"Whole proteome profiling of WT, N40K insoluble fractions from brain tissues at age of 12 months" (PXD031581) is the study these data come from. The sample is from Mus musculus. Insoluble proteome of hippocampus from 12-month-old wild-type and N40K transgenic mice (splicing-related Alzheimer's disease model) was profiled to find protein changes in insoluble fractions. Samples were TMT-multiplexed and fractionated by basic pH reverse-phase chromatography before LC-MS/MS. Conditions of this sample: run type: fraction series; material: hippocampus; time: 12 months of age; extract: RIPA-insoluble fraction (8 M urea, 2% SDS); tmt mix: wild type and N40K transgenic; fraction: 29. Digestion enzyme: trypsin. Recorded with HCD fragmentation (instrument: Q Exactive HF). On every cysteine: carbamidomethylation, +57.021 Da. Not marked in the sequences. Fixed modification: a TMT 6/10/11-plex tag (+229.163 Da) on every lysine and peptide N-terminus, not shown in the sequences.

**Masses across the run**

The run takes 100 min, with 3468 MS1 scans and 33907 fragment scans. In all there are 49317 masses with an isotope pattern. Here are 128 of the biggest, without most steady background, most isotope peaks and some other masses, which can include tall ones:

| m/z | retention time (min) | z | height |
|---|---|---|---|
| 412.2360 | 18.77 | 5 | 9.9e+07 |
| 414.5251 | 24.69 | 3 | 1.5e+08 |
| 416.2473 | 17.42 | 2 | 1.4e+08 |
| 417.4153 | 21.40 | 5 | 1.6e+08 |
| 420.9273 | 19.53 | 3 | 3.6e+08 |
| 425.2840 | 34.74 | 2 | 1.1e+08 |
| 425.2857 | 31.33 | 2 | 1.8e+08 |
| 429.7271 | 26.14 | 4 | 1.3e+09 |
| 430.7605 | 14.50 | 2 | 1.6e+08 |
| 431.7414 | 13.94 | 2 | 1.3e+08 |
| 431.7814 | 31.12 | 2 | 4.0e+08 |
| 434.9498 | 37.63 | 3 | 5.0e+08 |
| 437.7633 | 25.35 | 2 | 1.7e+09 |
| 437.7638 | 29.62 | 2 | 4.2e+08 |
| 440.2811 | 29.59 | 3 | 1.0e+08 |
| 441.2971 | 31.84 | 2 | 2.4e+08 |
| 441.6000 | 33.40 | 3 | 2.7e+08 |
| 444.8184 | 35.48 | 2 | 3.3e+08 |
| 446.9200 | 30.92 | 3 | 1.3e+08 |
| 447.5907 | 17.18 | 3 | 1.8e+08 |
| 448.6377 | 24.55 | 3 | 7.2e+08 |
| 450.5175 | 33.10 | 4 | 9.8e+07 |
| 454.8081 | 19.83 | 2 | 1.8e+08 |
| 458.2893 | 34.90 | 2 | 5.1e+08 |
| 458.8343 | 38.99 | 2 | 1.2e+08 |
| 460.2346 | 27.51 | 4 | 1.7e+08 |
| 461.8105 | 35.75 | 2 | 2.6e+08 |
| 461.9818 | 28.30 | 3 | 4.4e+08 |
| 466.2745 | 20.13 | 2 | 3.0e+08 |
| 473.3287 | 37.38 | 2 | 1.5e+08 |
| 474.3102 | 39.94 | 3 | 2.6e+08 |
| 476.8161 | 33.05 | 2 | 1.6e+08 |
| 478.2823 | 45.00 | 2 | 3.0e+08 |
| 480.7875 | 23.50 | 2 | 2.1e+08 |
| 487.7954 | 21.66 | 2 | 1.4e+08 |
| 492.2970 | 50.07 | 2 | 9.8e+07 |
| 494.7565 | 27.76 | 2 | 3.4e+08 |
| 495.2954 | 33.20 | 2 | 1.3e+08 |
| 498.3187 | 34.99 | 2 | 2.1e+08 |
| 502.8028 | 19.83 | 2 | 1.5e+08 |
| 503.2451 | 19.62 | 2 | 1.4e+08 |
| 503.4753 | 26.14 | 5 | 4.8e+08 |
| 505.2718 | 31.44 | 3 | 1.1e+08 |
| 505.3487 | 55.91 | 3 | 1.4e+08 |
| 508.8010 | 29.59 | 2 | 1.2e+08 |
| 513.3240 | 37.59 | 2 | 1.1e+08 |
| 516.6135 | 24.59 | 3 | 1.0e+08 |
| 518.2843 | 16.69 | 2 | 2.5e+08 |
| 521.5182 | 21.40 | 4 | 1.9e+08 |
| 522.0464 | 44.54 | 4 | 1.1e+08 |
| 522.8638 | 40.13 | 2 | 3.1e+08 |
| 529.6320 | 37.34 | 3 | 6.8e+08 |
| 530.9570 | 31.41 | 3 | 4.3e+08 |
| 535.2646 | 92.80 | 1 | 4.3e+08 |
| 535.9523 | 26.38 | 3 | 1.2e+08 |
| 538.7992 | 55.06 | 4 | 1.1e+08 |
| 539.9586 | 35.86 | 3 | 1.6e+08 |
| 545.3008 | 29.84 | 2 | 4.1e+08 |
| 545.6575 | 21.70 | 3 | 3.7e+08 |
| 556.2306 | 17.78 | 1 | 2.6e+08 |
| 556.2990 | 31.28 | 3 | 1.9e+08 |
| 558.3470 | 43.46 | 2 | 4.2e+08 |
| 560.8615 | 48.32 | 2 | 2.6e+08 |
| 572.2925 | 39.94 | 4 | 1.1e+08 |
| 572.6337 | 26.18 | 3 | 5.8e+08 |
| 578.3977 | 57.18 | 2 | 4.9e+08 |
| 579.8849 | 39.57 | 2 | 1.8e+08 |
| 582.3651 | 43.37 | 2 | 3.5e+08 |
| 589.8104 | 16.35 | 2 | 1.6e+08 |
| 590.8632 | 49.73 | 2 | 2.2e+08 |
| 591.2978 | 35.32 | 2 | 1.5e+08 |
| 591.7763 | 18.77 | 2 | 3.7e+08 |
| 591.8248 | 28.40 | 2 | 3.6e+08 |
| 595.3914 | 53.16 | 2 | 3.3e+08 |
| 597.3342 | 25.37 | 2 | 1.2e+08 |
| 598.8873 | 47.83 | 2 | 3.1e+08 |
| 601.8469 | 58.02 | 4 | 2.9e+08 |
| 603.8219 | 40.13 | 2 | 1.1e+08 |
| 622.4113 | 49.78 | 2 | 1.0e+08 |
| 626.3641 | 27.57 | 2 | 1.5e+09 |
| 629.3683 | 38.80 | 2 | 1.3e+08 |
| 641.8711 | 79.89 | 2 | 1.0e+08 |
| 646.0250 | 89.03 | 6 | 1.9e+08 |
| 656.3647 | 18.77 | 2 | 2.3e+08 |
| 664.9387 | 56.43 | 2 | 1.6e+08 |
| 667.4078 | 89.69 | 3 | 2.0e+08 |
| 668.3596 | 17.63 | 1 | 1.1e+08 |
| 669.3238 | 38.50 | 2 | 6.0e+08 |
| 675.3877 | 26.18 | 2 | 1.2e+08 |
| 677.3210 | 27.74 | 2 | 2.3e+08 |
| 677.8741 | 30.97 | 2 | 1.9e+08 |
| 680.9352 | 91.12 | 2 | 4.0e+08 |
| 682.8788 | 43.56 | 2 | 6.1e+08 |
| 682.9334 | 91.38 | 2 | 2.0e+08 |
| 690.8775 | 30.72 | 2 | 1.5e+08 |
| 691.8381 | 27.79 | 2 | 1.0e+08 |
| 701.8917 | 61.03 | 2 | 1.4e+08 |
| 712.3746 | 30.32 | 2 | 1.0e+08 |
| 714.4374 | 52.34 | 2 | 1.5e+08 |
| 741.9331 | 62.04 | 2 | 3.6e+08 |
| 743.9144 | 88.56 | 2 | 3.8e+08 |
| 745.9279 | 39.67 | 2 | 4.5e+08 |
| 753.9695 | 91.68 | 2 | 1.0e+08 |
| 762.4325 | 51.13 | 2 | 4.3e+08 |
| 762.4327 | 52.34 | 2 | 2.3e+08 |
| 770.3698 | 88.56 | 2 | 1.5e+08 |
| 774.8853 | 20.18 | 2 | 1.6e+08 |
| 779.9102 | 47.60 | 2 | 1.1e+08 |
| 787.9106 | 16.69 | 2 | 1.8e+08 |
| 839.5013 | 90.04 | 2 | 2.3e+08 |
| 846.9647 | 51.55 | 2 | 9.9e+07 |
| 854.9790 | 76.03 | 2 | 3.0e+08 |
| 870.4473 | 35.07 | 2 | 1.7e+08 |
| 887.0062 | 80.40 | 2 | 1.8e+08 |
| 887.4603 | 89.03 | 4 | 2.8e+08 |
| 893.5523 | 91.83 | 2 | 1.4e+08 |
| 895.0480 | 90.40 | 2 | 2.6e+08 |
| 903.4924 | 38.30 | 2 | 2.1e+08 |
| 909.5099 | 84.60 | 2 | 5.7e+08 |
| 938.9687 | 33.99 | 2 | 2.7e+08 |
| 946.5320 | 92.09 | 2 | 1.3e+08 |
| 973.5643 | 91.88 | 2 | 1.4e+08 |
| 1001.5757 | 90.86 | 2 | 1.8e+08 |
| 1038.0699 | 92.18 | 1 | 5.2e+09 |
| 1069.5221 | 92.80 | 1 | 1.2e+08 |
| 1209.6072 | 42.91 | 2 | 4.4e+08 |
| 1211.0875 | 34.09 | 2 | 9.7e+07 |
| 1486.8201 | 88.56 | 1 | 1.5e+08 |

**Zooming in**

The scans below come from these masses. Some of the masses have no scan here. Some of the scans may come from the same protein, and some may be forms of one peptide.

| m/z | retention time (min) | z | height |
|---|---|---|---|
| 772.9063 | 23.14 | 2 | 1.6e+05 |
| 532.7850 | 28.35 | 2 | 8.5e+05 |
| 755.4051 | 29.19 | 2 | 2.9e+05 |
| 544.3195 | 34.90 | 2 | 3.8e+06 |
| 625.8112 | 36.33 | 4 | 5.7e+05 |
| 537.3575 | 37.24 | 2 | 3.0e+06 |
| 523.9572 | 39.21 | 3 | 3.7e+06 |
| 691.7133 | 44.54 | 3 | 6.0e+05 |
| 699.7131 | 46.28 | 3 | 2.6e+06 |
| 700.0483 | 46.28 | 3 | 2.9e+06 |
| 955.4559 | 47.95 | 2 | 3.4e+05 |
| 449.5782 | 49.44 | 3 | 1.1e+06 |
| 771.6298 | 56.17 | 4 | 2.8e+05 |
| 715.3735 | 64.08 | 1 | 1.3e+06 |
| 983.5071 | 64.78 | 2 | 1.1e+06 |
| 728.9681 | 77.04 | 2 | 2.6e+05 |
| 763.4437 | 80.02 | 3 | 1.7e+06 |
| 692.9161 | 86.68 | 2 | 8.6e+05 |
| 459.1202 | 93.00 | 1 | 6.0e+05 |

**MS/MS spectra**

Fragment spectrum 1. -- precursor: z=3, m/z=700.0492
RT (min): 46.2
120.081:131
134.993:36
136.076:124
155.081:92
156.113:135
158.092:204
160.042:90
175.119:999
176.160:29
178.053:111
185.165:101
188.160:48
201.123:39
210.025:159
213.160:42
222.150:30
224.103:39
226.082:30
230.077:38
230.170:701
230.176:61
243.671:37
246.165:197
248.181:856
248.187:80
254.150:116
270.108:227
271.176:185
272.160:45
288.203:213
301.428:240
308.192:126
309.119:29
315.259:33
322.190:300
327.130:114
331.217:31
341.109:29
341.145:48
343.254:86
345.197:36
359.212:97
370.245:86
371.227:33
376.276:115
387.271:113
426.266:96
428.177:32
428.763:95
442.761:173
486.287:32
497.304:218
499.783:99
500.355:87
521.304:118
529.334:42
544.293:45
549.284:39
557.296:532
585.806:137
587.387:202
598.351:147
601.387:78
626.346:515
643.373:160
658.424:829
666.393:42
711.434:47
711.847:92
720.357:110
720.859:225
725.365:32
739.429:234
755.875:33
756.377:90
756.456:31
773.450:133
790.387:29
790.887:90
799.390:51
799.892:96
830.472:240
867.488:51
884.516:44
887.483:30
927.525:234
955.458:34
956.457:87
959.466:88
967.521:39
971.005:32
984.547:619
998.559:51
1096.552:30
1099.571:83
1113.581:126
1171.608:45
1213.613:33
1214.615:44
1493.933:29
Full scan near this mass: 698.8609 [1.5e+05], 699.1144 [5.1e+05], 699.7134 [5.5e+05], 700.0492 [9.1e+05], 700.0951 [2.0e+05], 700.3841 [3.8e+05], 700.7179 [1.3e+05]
Sequence: GRAELQNDGPGDASLVLR selected as M+1, probability 0.99
From: Hyaluronan and proteoglycan link protein 4 (Hapln4, Q80WM4)
Matched peaks: [(155.081, "internal GP"), (158.092, "y(1)-17"), (175.119, "y(1)"), (185.165, "internal LV-28"), (201.123, "internal SL"), (213.160, "internal LV"), (222.150, "b(2)(2+)"), (230.077, "internal ND"), (230.170, "whole tag"), (254.150, "internal ASL-18"), (270.108, "internal DGP"), (271.176, "y(2)-17"), (272.160, "internal ASL"), (288.203, "y(2)"), (322.190, "b(4)(2+)"), (327.130, "internal DGPG"), (341.145, "internal PGDA"), (370.245, "y(3)-17"), (371.227, "internal ASLV"), (387.271, "y(3)"), (426.266, "b(2)-17"), (428.177, "internal PGDAS"), (442.761, "b(6)(2+)"), (497.304, "b(3)-17"), (499.783, "b(7)(2+)"), (500.355, "y(4)"), (557.296, "b(8)(2+)"), (585.806, "b(9)(2+)"), (587.387, "y(5)"), (626.346, "b(4)-17"), (643.373, "b(4)"), (658.424, "y(6)"), (711.847, "b(12)-17(2+)"), (720.357, "b(12)(2+)"), (720.859, "b(12)(2+) iso1"), (739.429, "b(5)-17"), (755.875, "b(13)(2+)"), (756.377, "b(13)(2+) iso1"), (756.456, "b(5)"), (773.450, "y(7)"), (790.387, "b(14)-18(2+)"), (790.887, "b(14)-18(2+) iso1"), (799.390, "b(14)(2+)"), (799.892, "b(14)(2+) iso1"), (830.472, "y(8)"), (867.488, "b(6)-17"), (884.516, "b(6)"), (927.525, "y(9)"), (967.521, "y(10)-17"), (984.547, "y(10)"), (998.559, "b(7)"), (1096.552, "b(8)-17"), (1099.571, "y(11)"), (1113.581, "b(8)"), (1213.613, "y(12)"), (1214.615, "y(12) iso1")]

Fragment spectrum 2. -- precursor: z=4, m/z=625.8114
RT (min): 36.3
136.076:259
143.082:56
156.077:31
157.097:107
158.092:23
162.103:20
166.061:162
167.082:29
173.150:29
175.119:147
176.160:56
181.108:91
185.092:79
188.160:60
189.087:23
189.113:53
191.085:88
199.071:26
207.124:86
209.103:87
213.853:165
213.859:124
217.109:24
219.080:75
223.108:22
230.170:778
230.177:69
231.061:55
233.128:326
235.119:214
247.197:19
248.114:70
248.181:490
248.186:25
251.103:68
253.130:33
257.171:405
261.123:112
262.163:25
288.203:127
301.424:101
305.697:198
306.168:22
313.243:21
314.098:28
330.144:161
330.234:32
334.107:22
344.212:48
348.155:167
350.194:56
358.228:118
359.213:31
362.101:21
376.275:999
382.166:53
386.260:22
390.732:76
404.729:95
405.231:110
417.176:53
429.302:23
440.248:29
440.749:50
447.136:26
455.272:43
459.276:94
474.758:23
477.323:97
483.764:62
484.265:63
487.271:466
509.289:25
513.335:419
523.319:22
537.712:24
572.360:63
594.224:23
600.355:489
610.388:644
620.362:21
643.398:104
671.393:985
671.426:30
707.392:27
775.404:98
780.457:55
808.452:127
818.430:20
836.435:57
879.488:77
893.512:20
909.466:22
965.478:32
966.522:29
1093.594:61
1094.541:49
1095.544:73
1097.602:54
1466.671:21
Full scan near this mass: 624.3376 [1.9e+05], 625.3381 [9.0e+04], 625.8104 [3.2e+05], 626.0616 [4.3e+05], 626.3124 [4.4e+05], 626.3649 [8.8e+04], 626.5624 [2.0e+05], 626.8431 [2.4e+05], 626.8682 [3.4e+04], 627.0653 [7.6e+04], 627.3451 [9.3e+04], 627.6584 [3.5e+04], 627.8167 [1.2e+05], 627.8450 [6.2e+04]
Sequence: QELAHASPYSMDDTDPHK, probability 0.99
From: Ciliary microtubule inner protein 2B (Cimip2b, A2AIP0)
Matched peaks: [(136.076, "imm(Y)"), (157.097, "internal SP-28"), (167.082, "internal SP-18"), (181.108, "internal AH-28"), (185.092, "internal SP"), (191.085, "internal SM-28"), (207.124, "internal PH-28"), (209.103, "internal AH"), (219.080, "internal SM"), (223.108, "internal YS-28"), (230.170, "whole tag"), (231.061, "internal DD"), (233.128, "internal PY-28"), (235.119, "internal PH"), (251.103, "internal YS"), (257.171, "y(2)(2+)"), (261.123, "internal PY"), (305.697, "y(3)(2+)"), (330.144, "internal SPY-18"), (330.234, "a(1)"), (334.107, "internal SMD"), (348.155, "internal SPY"), (358.228, "b(1)"), (362.101, "internal MDD"), (376.275, "y(1)"), (404.729, "b(5)(2+)"), (440.248, "b(6)(2+)"), (447.136, "internal DDTD"), (459.276, "a(2)"), (474.758, "b(7)-18(2+)"), (483.764, "b(7)(2+)"), (484.265, "b(7)(2+) iso1"), (487.271, "b(2)"), (513.335, "y(2)"), (572.360, "a(3)"), (594.224, "internal PYSMD"), (600.355, "b(3)"), (610.388, "y(3)"), (643.398, "a(4)"), (671.393, "b(4)"), (780.457, "a(5)"), (808.452, "b(5)"), (879.488, "b(6)"), (966.522, "b(7)")]

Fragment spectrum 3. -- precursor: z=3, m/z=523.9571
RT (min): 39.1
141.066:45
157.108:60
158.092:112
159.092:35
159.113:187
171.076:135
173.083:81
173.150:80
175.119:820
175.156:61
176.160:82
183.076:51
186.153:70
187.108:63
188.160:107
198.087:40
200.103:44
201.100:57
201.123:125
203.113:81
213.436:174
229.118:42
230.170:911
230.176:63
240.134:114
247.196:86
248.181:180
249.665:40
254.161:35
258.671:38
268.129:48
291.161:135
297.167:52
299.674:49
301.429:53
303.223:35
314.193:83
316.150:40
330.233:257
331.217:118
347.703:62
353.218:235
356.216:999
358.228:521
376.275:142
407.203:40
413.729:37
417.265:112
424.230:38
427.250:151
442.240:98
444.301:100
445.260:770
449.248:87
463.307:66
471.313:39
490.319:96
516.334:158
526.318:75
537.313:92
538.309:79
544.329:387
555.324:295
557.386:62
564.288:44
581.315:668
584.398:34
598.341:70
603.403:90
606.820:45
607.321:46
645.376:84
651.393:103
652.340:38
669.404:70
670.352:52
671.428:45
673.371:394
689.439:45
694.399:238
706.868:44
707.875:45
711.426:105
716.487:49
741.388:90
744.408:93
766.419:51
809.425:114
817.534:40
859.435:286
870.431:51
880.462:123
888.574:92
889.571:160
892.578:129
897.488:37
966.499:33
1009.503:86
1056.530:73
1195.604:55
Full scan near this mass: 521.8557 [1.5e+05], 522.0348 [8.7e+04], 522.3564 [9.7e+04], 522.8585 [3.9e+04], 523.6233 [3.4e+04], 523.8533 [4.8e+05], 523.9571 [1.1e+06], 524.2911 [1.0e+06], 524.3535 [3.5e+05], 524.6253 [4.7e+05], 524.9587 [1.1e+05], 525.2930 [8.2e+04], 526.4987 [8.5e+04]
Sequence: QSVEADIN(-17.03)GLRR, probability 0.70
From: Keratin, type I cytoskeletal 10 (KRT10, P13645, Homo sapiens) (or a close relative), a common contaminant, if the peptide is right
Matched peaks: [(157.108, "y(1)-18"), (158.092, "y(1)-17"), (159.113, "internal SV-28"), (175.119, "y(1)"), (187.108, "internal SV"), (201.123, "internal VE-28"), (229.118, "internal VE"), (230.170, "whole tag"), (268.129, "internal IN(-17.03)G"), (291.161, "y(5)-17(2+)"), (299.674, "y(5)(2+)"), (314.193, "y(2)-17"), (316.150, "internal SVE"), (330.233, "a(1)"), (331.217, "y(2)"), (347.703, "y(6)-17(2+)"), (356.216, "y(6)(2+)"), (358.228, "b(1)"), (413.729, "y(7)(2+)"), (417.265, "a(2)"), (424.230, "internal N(-17.03)GLR"), (427.250, "b(2)-18"), (444.301, "y(3)"), (445.260, "b(2)"), (449.248, "y(8)(2+)"), (516.334, "a(3)"), (526.318, "b(3)-18"), (544.329, "b(3)"), (581.315, "y(5)-17"), (598.341, "y(5)"), (606.820, "y(11)(2+)"), (607.321, "y(11)(2+) iso1"), (645.376, "a(4)"), (673.371, "b(4)"), (694.399, "y(6)-17"), (711.426, "y(6)"), (744.408, "b(5)"), (809.425, "y(7)-17"), (859.435, "b(6)"), (880.462, "y(8)-17"), (897.488, "y(8)"), (1009.503, "y(9)-17"), (1195.604, "y(11)-17")]

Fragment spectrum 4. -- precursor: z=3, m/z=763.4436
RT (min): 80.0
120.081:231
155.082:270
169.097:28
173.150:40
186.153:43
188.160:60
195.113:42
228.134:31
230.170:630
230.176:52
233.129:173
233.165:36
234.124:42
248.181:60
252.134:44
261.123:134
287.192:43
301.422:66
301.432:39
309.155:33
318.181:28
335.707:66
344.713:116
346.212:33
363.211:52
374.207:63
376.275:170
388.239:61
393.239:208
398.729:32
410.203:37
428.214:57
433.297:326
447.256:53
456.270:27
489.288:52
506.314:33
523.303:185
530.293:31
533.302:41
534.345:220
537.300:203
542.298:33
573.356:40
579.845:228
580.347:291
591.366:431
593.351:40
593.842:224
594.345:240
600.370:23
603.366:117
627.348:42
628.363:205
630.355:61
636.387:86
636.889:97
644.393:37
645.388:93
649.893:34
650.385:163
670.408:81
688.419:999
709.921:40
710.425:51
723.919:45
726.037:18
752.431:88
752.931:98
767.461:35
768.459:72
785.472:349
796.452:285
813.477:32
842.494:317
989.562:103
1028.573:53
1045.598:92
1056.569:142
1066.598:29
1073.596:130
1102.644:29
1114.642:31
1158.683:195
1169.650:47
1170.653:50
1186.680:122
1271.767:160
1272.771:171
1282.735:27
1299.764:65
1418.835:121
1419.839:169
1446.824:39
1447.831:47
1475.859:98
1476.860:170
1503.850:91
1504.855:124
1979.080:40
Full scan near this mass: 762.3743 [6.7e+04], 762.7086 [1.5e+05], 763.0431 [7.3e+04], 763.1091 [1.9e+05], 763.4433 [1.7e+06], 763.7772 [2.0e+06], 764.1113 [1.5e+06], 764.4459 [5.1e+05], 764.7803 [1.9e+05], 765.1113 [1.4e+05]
Sequence: GTTRPAPYIIFGPPGTGK, probability 0.99
From: Putative helicase MOV-10 (Mov10, P23249)
Matched peaks: [(120.081, "imm(F)"), (155.082, "internal GP"), (169.097, "internal PA"), (195.113, "internal PP"), (230.170, "whole tag"), (233.129, "internal PY-28"), (252.134, "internal GPP"), (261.123, "internal PY"), (287.192, "b(1)"), (309.155, "internal GPPG"), (318.181, "internal IFG"), (335.707, "y(5)-18(2+)"), (344.713, "y(5)(2+)"), (363.211, "b(5)-17(2+)"), (374.207, "internal PYI"), (376.275, "y(1)"), (388.239, "b(2)"), (393.239, "y(6)(2+)"), (398.729, "b(6)-17(2+)"), (410.203, "internal PPGTG"), (433.297, "y(2)"), (447.256, "b(7)-17(2+)"), (489.288, "b(3)"), (534.345, "y(3)"), (537.300, "b(8)(2+)"), (542.298, "internal PAPYI"), (573.356, "y(4)-18"), (591.366, "y(4)"), (593.842, "b(9)(2+)"), (594.345, "b(9)(2+) iso1"), (628.363, "b(4)-17"), (645.388, "b(4)"), (650.385, "b(10)(2+)"), (670.408, "y(5)-18"), (688.419, "y(5)"), (723.919, "b(11)(2+)"), (752.431, "b(12)(2+)"), (752.931, "b(12)(2+) iso1"), (767.461, "y(6)-18"), (785.472, "y(6)"), (796.452, "b(6)-17"), (813.477, "b(6)"), (842.494, "y(7)"), (989.562, "y(8)"), (1045.598, "a(8)"), (1056.569, "b(8)-17"), (1073.596, "b(8)"), (1102.644, "y(9)"), (1158.683, "a(9)"), (1169.650, "b(9)-17"), (1170.653, "b(9)-17 iso1"), (1186.680, "b(9)"), (1271.767, "a(10)"), (1272.771, "a(10) iso1"), (1282.735, "b(10)-17"), (1299.764, "b(10)"), (1418.835, "a(11)"), (1419.839, "a(11) iso1"), (1446.824, "b(11)"), (1447.831, "b(11) iso1"), (1475.859, "y(12)"), (1476.860, "y(12) iso1"), (1503.850, "b(12)"), (1504.855, "b(12) iso1")]

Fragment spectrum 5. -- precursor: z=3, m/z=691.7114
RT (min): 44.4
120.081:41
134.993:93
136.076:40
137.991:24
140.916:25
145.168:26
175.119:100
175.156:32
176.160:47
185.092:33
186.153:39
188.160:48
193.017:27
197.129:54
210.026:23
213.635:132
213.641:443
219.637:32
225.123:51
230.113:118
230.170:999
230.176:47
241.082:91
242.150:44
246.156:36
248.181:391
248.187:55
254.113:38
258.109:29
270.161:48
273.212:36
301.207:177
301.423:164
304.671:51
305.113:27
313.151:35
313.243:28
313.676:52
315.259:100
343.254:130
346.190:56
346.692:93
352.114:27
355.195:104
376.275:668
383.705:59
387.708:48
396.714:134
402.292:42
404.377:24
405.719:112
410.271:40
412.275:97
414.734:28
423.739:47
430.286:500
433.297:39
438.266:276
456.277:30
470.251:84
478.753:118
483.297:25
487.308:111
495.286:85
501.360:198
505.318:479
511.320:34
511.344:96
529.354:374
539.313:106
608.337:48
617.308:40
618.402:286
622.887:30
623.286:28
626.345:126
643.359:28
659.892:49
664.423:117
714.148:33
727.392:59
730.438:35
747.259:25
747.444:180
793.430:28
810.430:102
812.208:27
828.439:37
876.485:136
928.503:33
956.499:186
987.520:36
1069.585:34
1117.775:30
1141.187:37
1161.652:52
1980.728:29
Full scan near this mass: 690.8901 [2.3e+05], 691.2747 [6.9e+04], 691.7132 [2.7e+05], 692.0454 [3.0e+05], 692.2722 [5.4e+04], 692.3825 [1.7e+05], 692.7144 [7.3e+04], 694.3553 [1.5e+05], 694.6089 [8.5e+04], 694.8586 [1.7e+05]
Sequence: AHTSTTQLQEELEK, probability 0.99
From: SEC23-interacting protein (Sec23ip, Q6NZC7)
Matched peaks: [(219.637, "b(2)(2+)"), (230.170, "whole tag"), (270.161, "b(3)(2+)"), (273.212, "a(1)"), (301.207, "b(1)"), (304.671, "b(4)-18(2+)"), (313.676, "b(4)(2+)"), (355.195, "b(5)-18(2+)"), (376.275, "y(1)"), (405.719, "b(6)-18(2+)"), (410.271, "a(2)"), (438.266, "b(2)"), (478.753, "b(7)(2+)"), (487.308, "y(2)-18"), (505.318, "y(2)"), (511.320, "a(3)"), (539.313, "b(3)"), (608.337, "b(4)-18"), (618.402, "y(3)"), (626.345, "b(4)"), (727.392, "b(5)"), (747.444, "y(4)"), (810.430, "b(6)-18"), (828.439, "b(6)"), (876.485, "y(5)"), (928.503, "a(7)"), (956.499, "b(7)"), (987.520, "y(6)-17"), (1069.585, "b(8)")]

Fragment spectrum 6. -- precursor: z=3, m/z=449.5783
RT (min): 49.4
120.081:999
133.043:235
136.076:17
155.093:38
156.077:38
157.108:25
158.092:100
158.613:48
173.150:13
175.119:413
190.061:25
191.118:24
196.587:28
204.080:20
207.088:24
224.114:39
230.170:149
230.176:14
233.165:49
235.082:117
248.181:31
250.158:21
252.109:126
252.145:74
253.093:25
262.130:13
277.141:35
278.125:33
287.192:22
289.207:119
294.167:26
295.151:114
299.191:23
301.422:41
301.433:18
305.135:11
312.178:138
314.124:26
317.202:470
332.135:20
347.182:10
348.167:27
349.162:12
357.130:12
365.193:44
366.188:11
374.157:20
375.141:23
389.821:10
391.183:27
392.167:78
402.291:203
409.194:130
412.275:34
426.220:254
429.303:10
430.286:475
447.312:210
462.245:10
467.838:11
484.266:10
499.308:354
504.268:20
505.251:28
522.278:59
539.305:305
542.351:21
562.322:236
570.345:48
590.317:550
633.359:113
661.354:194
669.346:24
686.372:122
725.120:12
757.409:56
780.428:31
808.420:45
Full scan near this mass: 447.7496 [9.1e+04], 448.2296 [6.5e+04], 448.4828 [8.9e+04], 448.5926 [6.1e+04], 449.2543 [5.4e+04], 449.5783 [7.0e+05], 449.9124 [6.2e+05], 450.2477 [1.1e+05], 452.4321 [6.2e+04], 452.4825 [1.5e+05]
Sequence: SLCAFLNHR, probability 0.99
From: Mitochondrial import receptor subunit TOM40 homolog (Tomm40, Q9QYA2)
Matched peaks: [(120.081, "imm(F)"), (133.043, "imm(C(cam))"), (157.108, "y(1)-18"), (158.092, "y(1)-17"), (175.119, "y(1)"), (224.114, "internal NH-28"), (230.170, "whole tag"), (252.109, "internal NH"), (289.207, "a(1)"), (294.167, "y(2)-18"), (295.151, "y(2)-17"), (312.178, "y(2)"), (317.202, "b(1)"), (365.193, "internal LNH"), (402.291, "a(2)"), (409.194, "y(3)-17"), (412.275, "b(2)-18"), (426.220, "y(3)"), (430.286, "b(2)"), (522.278, "y(4)-17"), (539.305, "y(4)"), (562.322, "a(3)"), (590.317, "b(3)"), (633.359, "a(4)"), (661.354, "b(4)"), (669.346, "y(5)-17"), (686.372, "y(5)"), (757.409, "y(6)"), (780.428, "a(5)"), (808.420, "b(5)")]

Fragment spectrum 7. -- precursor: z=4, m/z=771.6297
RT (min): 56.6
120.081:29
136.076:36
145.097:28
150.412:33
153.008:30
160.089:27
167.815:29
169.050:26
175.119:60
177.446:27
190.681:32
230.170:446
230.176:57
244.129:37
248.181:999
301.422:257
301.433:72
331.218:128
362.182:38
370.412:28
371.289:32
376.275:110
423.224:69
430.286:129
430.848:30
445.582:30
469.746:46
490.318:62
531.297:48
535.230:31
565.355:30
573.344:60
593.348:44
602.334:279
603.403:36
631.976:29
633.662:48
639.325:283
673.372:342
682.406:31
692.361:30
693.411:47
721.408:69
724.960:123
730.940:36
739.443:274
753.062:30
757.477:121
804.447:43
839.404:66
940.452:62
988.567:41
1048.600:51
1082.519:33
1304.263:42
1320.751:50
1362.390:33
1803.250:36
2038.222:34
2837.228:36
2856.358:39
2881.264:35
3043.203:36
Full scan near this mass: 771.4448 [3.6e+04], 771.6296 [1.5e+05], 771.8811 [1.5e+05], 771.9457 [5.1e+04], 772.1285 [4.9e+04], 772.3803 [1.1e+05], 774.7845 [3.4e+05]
Sequence: no reliable match

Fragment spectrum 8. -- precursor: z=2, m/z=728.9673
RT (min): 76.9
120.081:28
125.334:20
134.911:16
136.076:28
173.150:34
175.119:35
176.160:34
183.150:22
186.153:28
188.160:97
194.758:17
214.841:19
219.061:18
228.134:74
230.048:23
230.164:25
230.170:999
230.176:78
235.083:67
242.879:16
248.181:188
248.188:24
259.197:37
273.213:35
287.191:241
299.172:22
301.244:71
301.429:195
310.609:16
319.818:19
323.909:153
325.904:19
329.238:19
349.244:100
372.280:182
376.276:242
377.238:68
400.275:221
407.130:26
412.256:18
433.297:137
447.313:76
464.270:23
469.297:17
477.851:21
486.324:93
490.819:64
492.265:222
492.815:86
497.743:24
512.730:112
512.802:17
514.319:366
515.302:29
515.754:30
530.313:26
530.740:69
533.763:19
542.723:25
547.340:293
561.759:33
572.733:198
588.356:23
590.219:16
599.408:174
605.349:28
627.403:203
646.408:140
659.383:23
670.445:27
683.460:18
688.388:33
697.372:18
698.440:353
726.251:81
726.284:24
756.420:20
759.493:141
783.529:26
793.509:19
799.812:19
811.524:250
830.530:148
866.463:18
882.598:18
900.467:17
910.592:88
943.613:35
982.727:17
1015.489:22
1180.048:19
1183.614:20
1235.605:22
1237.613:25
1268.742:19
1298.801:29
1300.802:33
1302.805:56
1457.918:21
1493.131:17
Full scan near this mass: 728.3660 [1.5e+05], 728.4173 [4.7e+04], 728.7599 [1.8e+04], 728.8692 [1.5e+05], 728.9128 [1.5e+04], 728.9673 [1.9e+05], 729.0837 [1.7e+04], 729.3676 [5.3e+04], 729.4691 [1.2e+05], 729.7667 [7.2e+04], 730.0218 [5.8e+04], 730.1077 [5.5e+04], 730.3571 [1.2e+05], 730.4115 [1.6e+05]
Sequence: GINIALVNGK, probability 0.99
From: Protein FAM3C (Fam3c, Q91VU0)
Matched peaks: [(228.134, "internal IN"), (230.170, "whole tag"), (259.197, "a(1)"), (287.191, "b(1)"), (299.172, "internal NIA"), (372.280, "a(2)"), (376.276, "y(1)"), (400.275, "b(2)"), (412.256, "internal INIA"), (433.297, "y(2)"), (486.324, "a(3)"), (514.319, "b(3)"), (530.313, "y(3)-17"), (547.340, "y(3)"), (599.408, "a(4)"), (627.403, "b(4)"), (646.408, "y(4)"), (670.445, "a(5)"), (698.440, "b(5)"), (759.493, "y(5)"), (783.529, "a(6)"), (793.509, "b(6)-18"), (811.524, "b(6)"), (830.530, "y(6)"), (882.598, "a(7)"), (910.592, "b(7)"), (943.613, "y(7)")]

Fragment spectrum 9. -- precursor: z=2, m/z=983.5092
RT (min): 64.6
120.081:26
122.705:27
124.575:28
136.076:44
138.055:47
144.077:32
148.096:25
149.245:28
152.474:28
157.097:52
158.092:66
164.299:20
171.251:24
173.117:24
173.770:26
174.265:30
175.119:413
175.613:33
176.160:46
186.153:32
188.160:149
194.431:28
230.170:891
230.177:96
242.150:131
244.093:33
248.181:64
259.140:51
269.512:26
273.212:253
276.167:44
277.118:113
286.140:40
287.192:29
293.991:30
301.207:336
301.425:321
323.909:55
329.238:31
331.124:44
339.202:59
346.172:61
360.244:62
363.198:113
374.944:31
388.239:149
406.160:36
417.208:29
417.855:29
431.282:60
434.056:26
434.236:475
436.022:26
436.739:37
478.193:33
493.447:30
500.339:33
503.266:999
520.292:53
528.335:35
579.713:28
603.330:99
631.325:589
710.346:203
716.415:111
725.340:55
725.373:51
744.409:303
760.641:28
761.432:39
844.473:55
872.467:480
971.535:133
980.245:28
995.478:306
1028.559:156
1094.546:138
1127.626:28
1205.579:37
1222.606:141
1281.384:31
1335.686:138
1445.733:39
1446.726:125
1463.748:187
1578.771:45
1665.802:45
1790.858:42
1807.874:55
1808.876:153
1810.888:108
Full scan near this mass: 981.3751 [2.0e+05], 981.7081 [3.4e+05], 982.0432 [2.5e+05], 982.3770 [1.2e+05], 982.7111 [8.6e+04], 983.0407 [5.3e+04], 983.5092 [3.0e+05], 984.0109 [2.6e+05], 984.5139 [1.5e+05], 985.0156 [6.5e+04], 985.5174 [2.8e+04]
Sequence: ASDQLQVGVEFEASTR, probability 0.99
From: Mitochondrial import receptor subunit TOM40 homolog (Tomm40, Q9QYA2)
Matched peaks: [(120.081, "imm(F)"), (157.097, "internal VG"), (158.092, "y(1)-17"), (175.119, "y(1)"), (230.170, "whole tag"), (242.150, "internal QL"), (244.093, "internal DQ"), (259.140, "y(2)-17"), (273.212, "a(1)"), (276.167, "y(2)"), (277.118, "internal EF"), (286.140, "internal GVE"), (301.207, "b(1)"), (331.124, "internal SDQ"), (346.172, "y(3)-17"), (360.244, "a(2)"), (363.198, "y(3)"), (388.239, "b(2)"), (406.160, "internal EFE"), (417.208, "y(4)-17"), (434.236, "y(4)"), (503.266, "b(3)"), (603.330, "a(4)"), (631.325, "b(4)"), (710.346, "y(6)"), (716.415, "a(5)"), (744.409, "b(5)"), (844.473, "a(6)"), (872.467, "b(6)"), (971.535, "b(7)"), (995.478, "y(9)"), (1028.559, "b(8)"), (1094.546, "y(10)"), (1127.626, "b(9)"), (1205.579, "y(11)-17"), (1222.606, "y(11)"), (1335.686, "y(12)"), (1445.733, "y(13)-18"), (1446.726, "y(13)-17"), (1463.748, "y(13)"), (1578.771, "y(14)"), (1665.802, "y(15)")]

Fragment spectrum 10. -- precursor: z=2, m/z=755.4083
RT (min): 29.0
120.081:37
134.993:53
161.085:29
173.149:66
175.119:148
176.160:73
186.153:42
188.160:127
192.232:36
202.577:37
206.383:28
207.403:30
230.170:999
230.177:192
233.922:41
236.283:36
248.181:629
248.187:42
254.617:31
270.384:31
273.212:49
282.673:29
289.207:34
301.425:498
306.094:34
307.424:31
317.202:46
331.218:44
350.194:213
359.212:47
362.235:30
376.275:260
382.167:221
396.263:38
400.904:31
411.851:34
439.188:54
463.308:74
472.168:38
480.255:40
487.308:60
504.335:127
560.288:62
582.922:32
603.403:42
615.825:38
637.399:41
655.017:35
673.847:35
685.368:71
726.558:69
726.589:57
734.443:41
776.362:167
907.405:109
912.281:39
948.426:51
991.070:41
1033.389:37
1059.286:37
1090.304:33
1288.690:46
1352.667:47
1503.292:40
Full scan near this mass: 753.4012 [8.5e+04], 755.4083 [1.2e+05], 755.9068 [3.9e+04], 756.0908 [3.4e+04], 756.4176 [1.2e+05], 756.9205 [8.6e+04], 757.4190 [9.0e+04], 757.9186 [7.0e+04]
Sequence: SQN(+0.98)TDMVQK, probability 0.55; or SQ(+0.98)NTDMVQK, probability 0.40
These differ only in where the modification sits.
From: Clathrin interactor 1 (Clint1, Q99KN9)
Matched peaks for the first candidate: [(230.170, "whole tag"), (289.207, "a(1)"), (317.202, "b(1)"), (359.212, "y(4)-17(2+)"), (376.275, "y(1)"), (487.308, "y(2)-17"), (504.335, "y(2)"), (560.288, "b(3)"), (603.403, "y(3)"), (734.443, "y(4)"), (776.362, "b(5)"), (907.405, "b(6)")]

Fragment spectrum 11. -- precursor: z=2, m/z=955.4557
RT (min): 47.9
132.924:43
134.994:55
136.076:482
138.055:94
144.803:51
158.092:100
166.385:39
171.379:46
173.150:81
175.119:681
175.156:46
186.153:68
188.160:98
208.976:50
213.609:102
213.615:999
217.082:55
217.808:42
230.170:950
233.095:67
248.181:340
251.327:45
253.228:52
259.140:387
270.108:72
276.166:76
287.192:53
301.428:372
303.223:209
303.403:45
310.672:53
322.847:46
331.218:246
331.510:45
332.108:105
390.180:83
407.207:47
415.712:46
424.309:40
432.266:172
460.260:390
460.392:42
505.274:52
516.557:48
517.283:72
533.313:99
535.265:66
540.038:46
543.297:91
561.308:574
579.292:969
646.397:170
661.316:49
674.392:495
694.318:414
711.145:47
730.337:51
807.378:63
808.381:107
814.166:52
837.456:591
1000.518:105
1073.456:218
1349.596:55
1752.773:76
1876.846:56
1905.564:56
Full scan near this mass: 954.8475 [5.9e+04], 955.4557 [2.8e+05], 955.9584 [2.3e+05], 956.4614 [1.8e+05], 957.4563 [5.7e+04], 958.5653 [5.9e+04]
Sequence: TETLYYTDDTAMTR, probability 0.99
From: ADP-ribosylhydrolase ARH3 (Adprs, Q8CG72)
Matched peaks: [(136.076, "imm(Y)"), (158.092, "y(1)-17"), (175.119, "y(1)"), (217.082, "internal TD"), (230.170, "whole tag"), (233.095, "internal MT"), (259.140, "y(2)-17"), (276.166, "y(2)"), (303.223, "a(1)"), (331.218, "b(1)"), (332.108, "internal TDD"), (390.180, "y(3)-17"), (407.207, "y(3)"), (432.266, "a(2)"), (460.260, "b(2)"), (533.313, "a(3)"), (543.297, "b(3)-18"), (561.308, "b(3)"), (579.292, "y(5)"), (646.397, "a(4)"), (674.392, "b(4)"), (694.318, "y(6)"), (837.456, "b(5)"), (1000.518, "b(6)"), (1073.456, "y(9)"), (1349.596, "y(11)")]

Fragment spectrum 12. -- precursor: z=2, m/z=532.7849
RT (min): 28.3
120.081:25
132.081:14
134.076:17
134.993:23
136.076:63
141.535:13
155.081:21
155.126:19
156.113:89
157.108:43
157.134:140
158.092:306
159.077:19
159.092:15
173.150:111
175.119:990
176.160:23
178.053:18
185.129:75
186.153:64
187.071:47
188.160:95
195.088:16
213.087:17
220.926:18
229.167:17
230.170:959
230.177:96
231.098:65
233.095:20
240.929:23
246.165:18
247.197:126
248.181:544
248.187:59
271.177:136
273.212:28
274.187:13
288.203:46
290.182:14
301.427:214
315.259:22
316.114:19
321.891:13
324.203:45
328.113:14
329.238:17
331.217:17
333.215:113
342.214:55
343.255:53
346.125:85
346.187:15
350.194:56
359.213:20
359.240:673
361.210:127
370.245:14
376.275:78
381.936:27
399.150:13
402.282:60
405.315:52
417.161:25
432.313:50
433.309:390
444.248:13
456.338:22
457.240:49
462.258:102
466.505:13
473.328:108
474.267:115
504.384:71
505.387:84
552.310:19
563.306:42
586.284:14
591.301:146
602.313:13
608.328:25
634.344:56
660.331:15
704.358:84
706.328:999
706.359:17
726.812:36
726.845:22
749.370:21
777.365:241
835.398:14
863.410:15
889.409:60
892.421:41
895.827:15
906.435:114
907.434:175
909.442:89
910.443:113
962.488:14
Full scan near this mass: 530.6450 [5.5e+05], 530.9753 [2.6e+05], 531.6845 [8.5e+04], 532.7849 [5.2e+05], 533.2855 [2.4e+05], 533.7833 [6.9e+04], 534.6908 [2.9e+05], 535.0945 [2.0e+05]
Sequence: MTEDALR, probability 0.99
From: Transcriptional repressor p66-beta (Gatad2b, Q8VHR5)
Matched peaks: [(157.108, "y(1)-18"), (157.134, "internal AL-28"), (158.092, "y(1)-17"), (159.077, "internal DA-28"), (175.119, "y(1)"), (185.129, "internal AL"), (187.071, "internal DA"), (213.087, "internal TE-18"), (230.170, "whole tag"), (231.098, "internal TE"), (271.177, "y(2)-17"), (288.203, "y(2)"), (316.114, "internal EDA"), (328.113, "internal TED-18"), (333.215, "a(1)"), (342.214, "y(3)-17"), (346.125, "internal TED"), (359.240, "y(3)"), (361.210, "b(1)"), (417.161, "internal TEDA"), (444.248, "b(2)-18"), (457.240, "y(4)-17"), (462.258, "b(2)"), (474.267, "y(4)"), (563.306, "a(3)"), (586.284, "y(5)-17"), (591.301, "b(3)"), (704.358, "y(6)"), (706.328, "b(4)"), (749.370, "a(5)"), (777.365, "b(5)")]

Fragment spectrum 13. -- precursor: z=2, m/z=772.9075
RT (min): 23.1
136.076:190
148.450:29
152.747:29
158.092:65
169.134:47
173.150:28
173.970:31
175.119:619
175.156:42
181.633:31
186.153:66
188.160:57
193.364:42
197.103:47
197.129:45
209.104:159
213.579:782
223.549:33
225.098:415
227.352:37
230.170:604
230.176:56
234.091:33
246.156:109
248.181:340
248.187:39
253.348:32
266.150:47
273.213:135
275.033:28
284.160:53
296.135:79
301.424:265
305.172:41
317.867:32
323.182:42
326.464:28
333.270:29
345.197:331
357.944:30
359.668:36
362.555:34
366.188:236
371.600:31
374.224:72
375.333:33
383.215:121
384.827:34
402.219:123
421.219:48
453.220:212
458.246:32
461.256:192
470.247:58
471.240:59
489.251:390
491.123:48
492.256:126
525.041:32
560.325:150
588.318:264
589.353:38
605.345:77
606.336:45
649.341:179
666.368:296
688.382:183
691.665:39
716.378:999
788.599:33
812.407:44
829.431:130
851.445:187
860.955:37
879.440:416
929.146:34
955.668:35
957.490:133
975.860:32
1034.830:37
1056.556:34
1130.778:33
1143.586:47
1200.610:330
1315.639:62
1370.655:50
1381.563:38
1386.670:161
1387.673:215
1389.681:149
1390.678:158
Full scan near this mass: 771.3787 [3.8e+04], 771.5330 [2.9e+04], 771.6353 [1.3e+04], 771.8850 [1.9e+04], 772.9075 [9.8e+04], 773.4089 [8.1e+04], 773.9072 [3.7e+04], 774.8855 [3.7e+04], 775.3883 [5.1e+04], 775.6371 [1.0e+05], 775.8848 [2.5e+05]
Sequence: DGSVQYPVSHAR, probability 0.99
From: Hyaluronan and proteoglycan link protein 4 (Hapln4, Q80WM4)
Matched peaks: [(136.076, "imm(Y)"), (158.092, "y(1)-17"), (169.134, "internal PV-28"), (175.119, "y(1)"), (197.103, "internal SH-28"), (197.129, "internal PV"), (209.104, "internal HA"), (225.098, "internal SH"), (230.170, "whole tag"), (246.156, "y(2)"), (266.150, "internal PVS-18"), (284.160, "internal PVS"), (296.135, "internal SHA"), (345.197, "b(1)"), (366.188, "y(3)-17"), (374.224, "a(2)"), (383.215, "y(3)"), (402.219, "b(2)"), (421.219, "internal PVSH"), (453.220, "y(4)-17"), (461.256, "a(3)"), (470.247, "y(4)"), (471.240, "b(3)-18"), (489.251, "b(3)"), (492.256, "internal PVSHA"), (560.325, "a(4)"), (588.318, "b(4)"), (649.341, "y(6)-17"), (666.368, "y(6)"), (688.382, "a(5)"), (716.378, "b(5)"), (812.407, "y(7)-17"), (829.431, "y(7)"), (851.445, "a(6)"), (879.440, "b(6)"), (957.490, "y(8)"), (1056.556, "y(9)"), (1143.586, "y(10)"), (1200.610, "y(11)")]

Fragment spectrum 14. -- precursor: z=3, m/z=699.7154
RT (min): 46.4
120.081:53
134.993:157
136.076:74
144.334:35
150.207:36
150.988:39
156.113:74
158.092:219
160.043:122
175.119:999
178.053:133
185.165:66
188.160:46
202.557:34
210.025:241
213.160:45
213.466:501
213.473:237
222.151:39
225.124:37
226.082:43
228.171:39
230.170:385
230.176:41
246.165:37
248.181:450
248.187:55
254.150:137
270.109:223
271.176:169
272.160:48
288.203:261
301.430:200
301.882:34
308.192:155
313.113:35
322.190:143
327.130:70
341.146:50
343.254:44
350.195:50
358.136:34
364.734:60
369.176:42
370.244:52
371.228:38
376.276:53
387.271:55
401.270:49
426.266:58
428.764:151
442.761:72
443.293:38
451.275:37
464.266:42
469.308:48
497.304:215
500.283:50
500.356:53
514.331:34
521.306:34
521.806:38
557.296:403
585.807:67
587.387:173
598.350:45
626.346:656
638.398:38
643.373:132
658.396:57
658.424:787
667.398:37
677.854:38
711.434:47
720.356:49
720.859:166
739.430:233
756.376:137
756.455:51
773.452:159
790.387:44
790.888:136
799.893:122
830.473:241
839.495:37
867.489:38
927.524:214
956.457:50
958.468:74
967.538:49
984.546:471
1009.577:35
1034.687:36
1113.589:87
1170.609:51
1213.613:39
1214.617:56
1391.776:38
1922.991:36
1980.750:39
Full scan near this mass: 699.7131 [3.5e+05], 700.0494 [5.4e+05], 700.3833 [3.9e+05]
Sequence: GRAELQNDGPGDASLVLR, probability 0.99
From: Hyaluronan and proteoglycan link protein 4 (Hapln4, Q80WM4)
Matched peaks: [(158.092, "y(1)-17"), (175.119, "y(1)"), (185.165, "internal LV-28"), (213.160, "internal LV"), (222.151, "b(2)(2+)"), (230.170, "whole tag"), (254.150, "internal ASL-18"), (270.109, "internal DGP"), (271.176, "y(2)-17"), (272.160, "internal ASL"), (288.203, "y(2)"), (322.190, "b(4)(2+)"), (327.130, "internal DGPG"), (341.146, "internal PGDA"), (358.136, "internal QND"), (370.244, "y(3)-17"), (371.228, "internal ASLV"), (387.271, "y(3)"), (426.266, "b(2)-17"), (442.761, "b(6)(2+)"), (443.293, "b(2)"), (464.266, "y(9)(2+)"), (497.304, "b(3)-17"), (500.356, "y(4)"), (514.331, "b(3)"), (557.296, "b(8)(2+)"), (585.807, "b(9)(2+)"), (587.387, "y(5)"), (626.346, "b(4)-17"), (643.373, "b(4)"), (658.424, "y(6)"), (720.356, "b(12)(2+)"), (739.430, "b(5)-17"), (756.455, "b(5)"), (773.452, "y(7)"), (790.387, "b(14)-18(2+)"), (830.473, "y(8)"), (867.489, "b(6)-17"), (927.524, "y(9)"), (984.546, "y(10)"), (1113.589, "b(8)"), (1170.609, "b(9)"), (1213.613, "y(12)"), (1214.617, "y(12) iso1")]

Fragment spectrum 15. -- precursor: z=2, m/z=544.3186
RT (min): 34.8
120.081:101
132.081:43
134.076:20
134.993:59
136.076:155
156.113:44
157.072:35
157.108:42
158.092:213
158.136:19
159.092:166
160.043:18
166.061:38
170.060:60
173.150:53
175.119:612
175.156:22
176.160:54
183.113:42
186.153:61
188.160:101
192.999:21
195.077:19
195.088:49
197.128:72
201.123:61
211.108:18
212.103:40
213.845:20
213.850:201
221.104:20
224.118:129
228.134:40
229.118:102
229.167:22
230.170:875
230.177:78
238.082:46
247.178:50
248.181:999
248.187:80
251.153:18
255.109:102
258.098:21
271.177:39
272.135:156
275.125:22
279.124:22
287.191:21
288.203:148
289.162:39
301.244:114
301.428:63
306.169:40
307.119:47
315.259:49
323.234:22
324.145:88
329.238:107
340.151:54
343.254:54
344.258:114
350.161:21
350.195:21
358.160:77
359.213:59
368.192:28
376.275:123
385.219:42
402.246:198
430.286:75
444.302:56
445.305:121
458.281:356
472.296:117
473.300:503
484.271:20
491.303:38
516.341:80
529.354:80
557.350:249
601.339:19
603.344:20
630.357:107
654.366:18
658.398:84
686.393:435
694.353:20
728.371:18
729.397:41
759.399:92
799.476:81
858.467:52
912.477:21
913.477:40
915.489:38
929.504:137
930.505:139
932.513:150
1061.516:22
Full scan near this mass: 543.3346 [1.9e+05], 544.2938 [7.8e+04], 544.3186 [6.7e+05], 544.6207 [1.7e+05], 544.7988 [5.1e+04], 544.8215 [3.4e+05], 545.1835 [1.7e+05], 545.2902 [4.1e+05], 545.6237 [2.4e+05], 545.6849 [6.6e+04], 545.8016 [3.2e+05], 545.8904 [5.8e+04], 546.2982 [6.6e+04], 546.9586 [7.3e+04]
Sequence: VEVEINR, probability 0.99
From: SEC23-interacting protein (Sec23ip, Q6NZC7)
Matched peaks: [(157.108, "y(1)-18"), (158.092, "y(1)-17"), (175.119, "y(1)"), (230.170, "whole tag"), (272.135, "y(2)-17"), (289.162, "y(2)"), (301.244, "a(1)"), (329.238, "b(1)"), (340.151, "internal EVE-18"), (358.160, "internal EVE"), (385.219, "y(3)-17"), (402.246, "y(3)"), (430.286, "a(2)"), (458.281, "b(2)"), (529.354, "a(3)"), (557.350, "b(3)"), (630.357, "y(5)"), (658.398, "a(4)"), (686.393, "b(4)"), (759.399, "y(6)"), (799.476, "b(5)")]

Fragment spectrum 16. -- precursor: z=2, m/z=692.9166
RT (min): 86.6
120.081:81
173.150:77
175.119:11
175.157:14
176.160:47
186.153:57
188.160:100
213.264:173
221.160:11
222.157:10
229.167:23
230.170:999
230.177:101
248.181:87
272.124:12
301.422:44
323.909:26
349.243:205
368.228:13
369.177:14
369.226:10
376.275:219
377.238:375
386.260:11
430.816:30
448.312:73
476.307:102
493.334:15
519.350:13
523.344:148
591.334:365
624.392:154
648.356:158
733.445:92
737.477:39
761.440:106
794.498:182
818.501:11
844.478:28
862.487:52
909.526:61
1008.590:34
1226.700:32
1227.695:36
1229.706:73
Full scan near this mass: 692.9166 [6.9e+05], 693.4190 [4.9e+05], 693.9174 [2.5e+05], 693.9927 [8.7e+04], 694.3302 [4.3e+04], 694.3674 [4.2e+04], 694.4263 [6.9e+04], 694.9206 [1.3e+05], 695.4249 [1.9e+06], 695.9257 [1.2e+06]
Sequence: FVDGLTFK, probability 0.99
From: Putative helicase MOV-10 (Mov10, P23249)
Matched peaks: [(120.081, "imm(F)"), (230.170, "whole tag"), (272.124, "internal VDG"), (349.243, "a(1)"), (376.275, "y(1)"), (377.238, "b(1)"), (448.312, "a(2)"), (476.307, "b(2)"), (523.344, "y(2)"), (591.334, "b(3)"), (624.392, "y(3)"), (648.356, "b(4)"), (733.445, "a(5)"), (737.477, "y(4)"), (761.440, "b(5)"), (794.498, "y(5)"), (844.478, "b(6)-18"), (862.487, "b(6)"), (909.526, "y(6)"), (1008.590, "y(7)")]

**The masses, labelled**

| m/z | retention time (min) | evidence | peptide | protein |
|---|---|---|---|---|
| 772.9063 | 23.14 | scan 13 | DGSVQYPVSHAR | Hapln4 |
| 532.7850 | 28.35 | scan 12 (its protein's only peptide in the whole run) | MTEDALR | Gatad2b (rests on one peptide) |
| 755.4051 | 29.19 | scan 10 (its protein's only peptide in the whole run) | SQN(+0.98)TDMVQK (site uncertain) | Clint1 (rests on one peptide) |
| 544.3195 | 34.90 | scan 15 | VEVEINR | Sec23ip |
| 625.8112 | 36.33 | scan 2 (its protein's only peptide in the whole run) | QELAHASPYSMDDTDPHK | Cimip2b (rests on one peptide) |
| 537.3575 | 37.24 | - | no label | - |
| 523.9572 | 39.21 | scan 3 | QSVEADIN(-17.03)GLRR (uncertain) | KRT10 of Homo sapiens (or a close relative), a contaminant, if the peptide is right |
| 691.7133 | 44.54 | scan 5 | AHTSTTQLQEELEK | Sec23ip |
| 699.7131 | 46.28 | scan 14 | GRAELQNDGPGDASLVLR | Hapln4 |
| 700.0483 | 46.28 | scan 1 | GRAELQNDGPGDASLVLR selected as M+1 | Hapln4 |
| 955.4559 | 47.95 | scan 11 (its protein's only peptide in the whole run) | TETLYYTDDTAMTR | Adprs (rests on one peptide) |
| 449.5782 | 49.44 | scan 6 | SLCAFLNHR | Tomm40 |
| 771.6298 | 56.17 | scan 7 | no label | - |
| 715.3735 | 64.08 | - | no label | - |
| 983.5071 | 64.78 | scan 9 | ASDQLQVGVEFEASTR | Tomm40 |
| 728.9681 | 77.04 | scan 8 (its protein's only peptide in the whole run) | GINIALVNGK | Fam3c (rests on one peptide) |
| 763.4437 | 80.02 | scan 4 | GTTRPAPYIIFGPPGTGK | Mov10 |
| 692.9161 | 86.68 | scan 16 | FVDGLTFK | Mov10 |
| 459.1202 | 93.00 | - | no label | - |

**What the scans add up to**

- Scans 1, 13 and 14: 2 peptides of Hyaluronan and proteoglycan link protein 4 (Hapln4, Q80WM4). These scans cover residues 115-132 and 217-228 of its 400 residues.
- Scans 4 and 16: 2 peptides of Putative helicase MOV-10 (Mov10, P23249). These scans cover residues 438-445 and 514-531 of its 1004 residues.
- Scans 5 and 15: 2 peptides of SEC23-interacting protein (Sec23ip, Q6NZC7). These scans cover residues 551-557 and 889-902 of its 998 residues.
- Scans 6 and 9: 2 peptides of Mitochondrial import receptor subunit TOM40 homolog (Tomm40, Q9QYA2). These scans cover residues 278-293 and 340-348 of its 361 residues.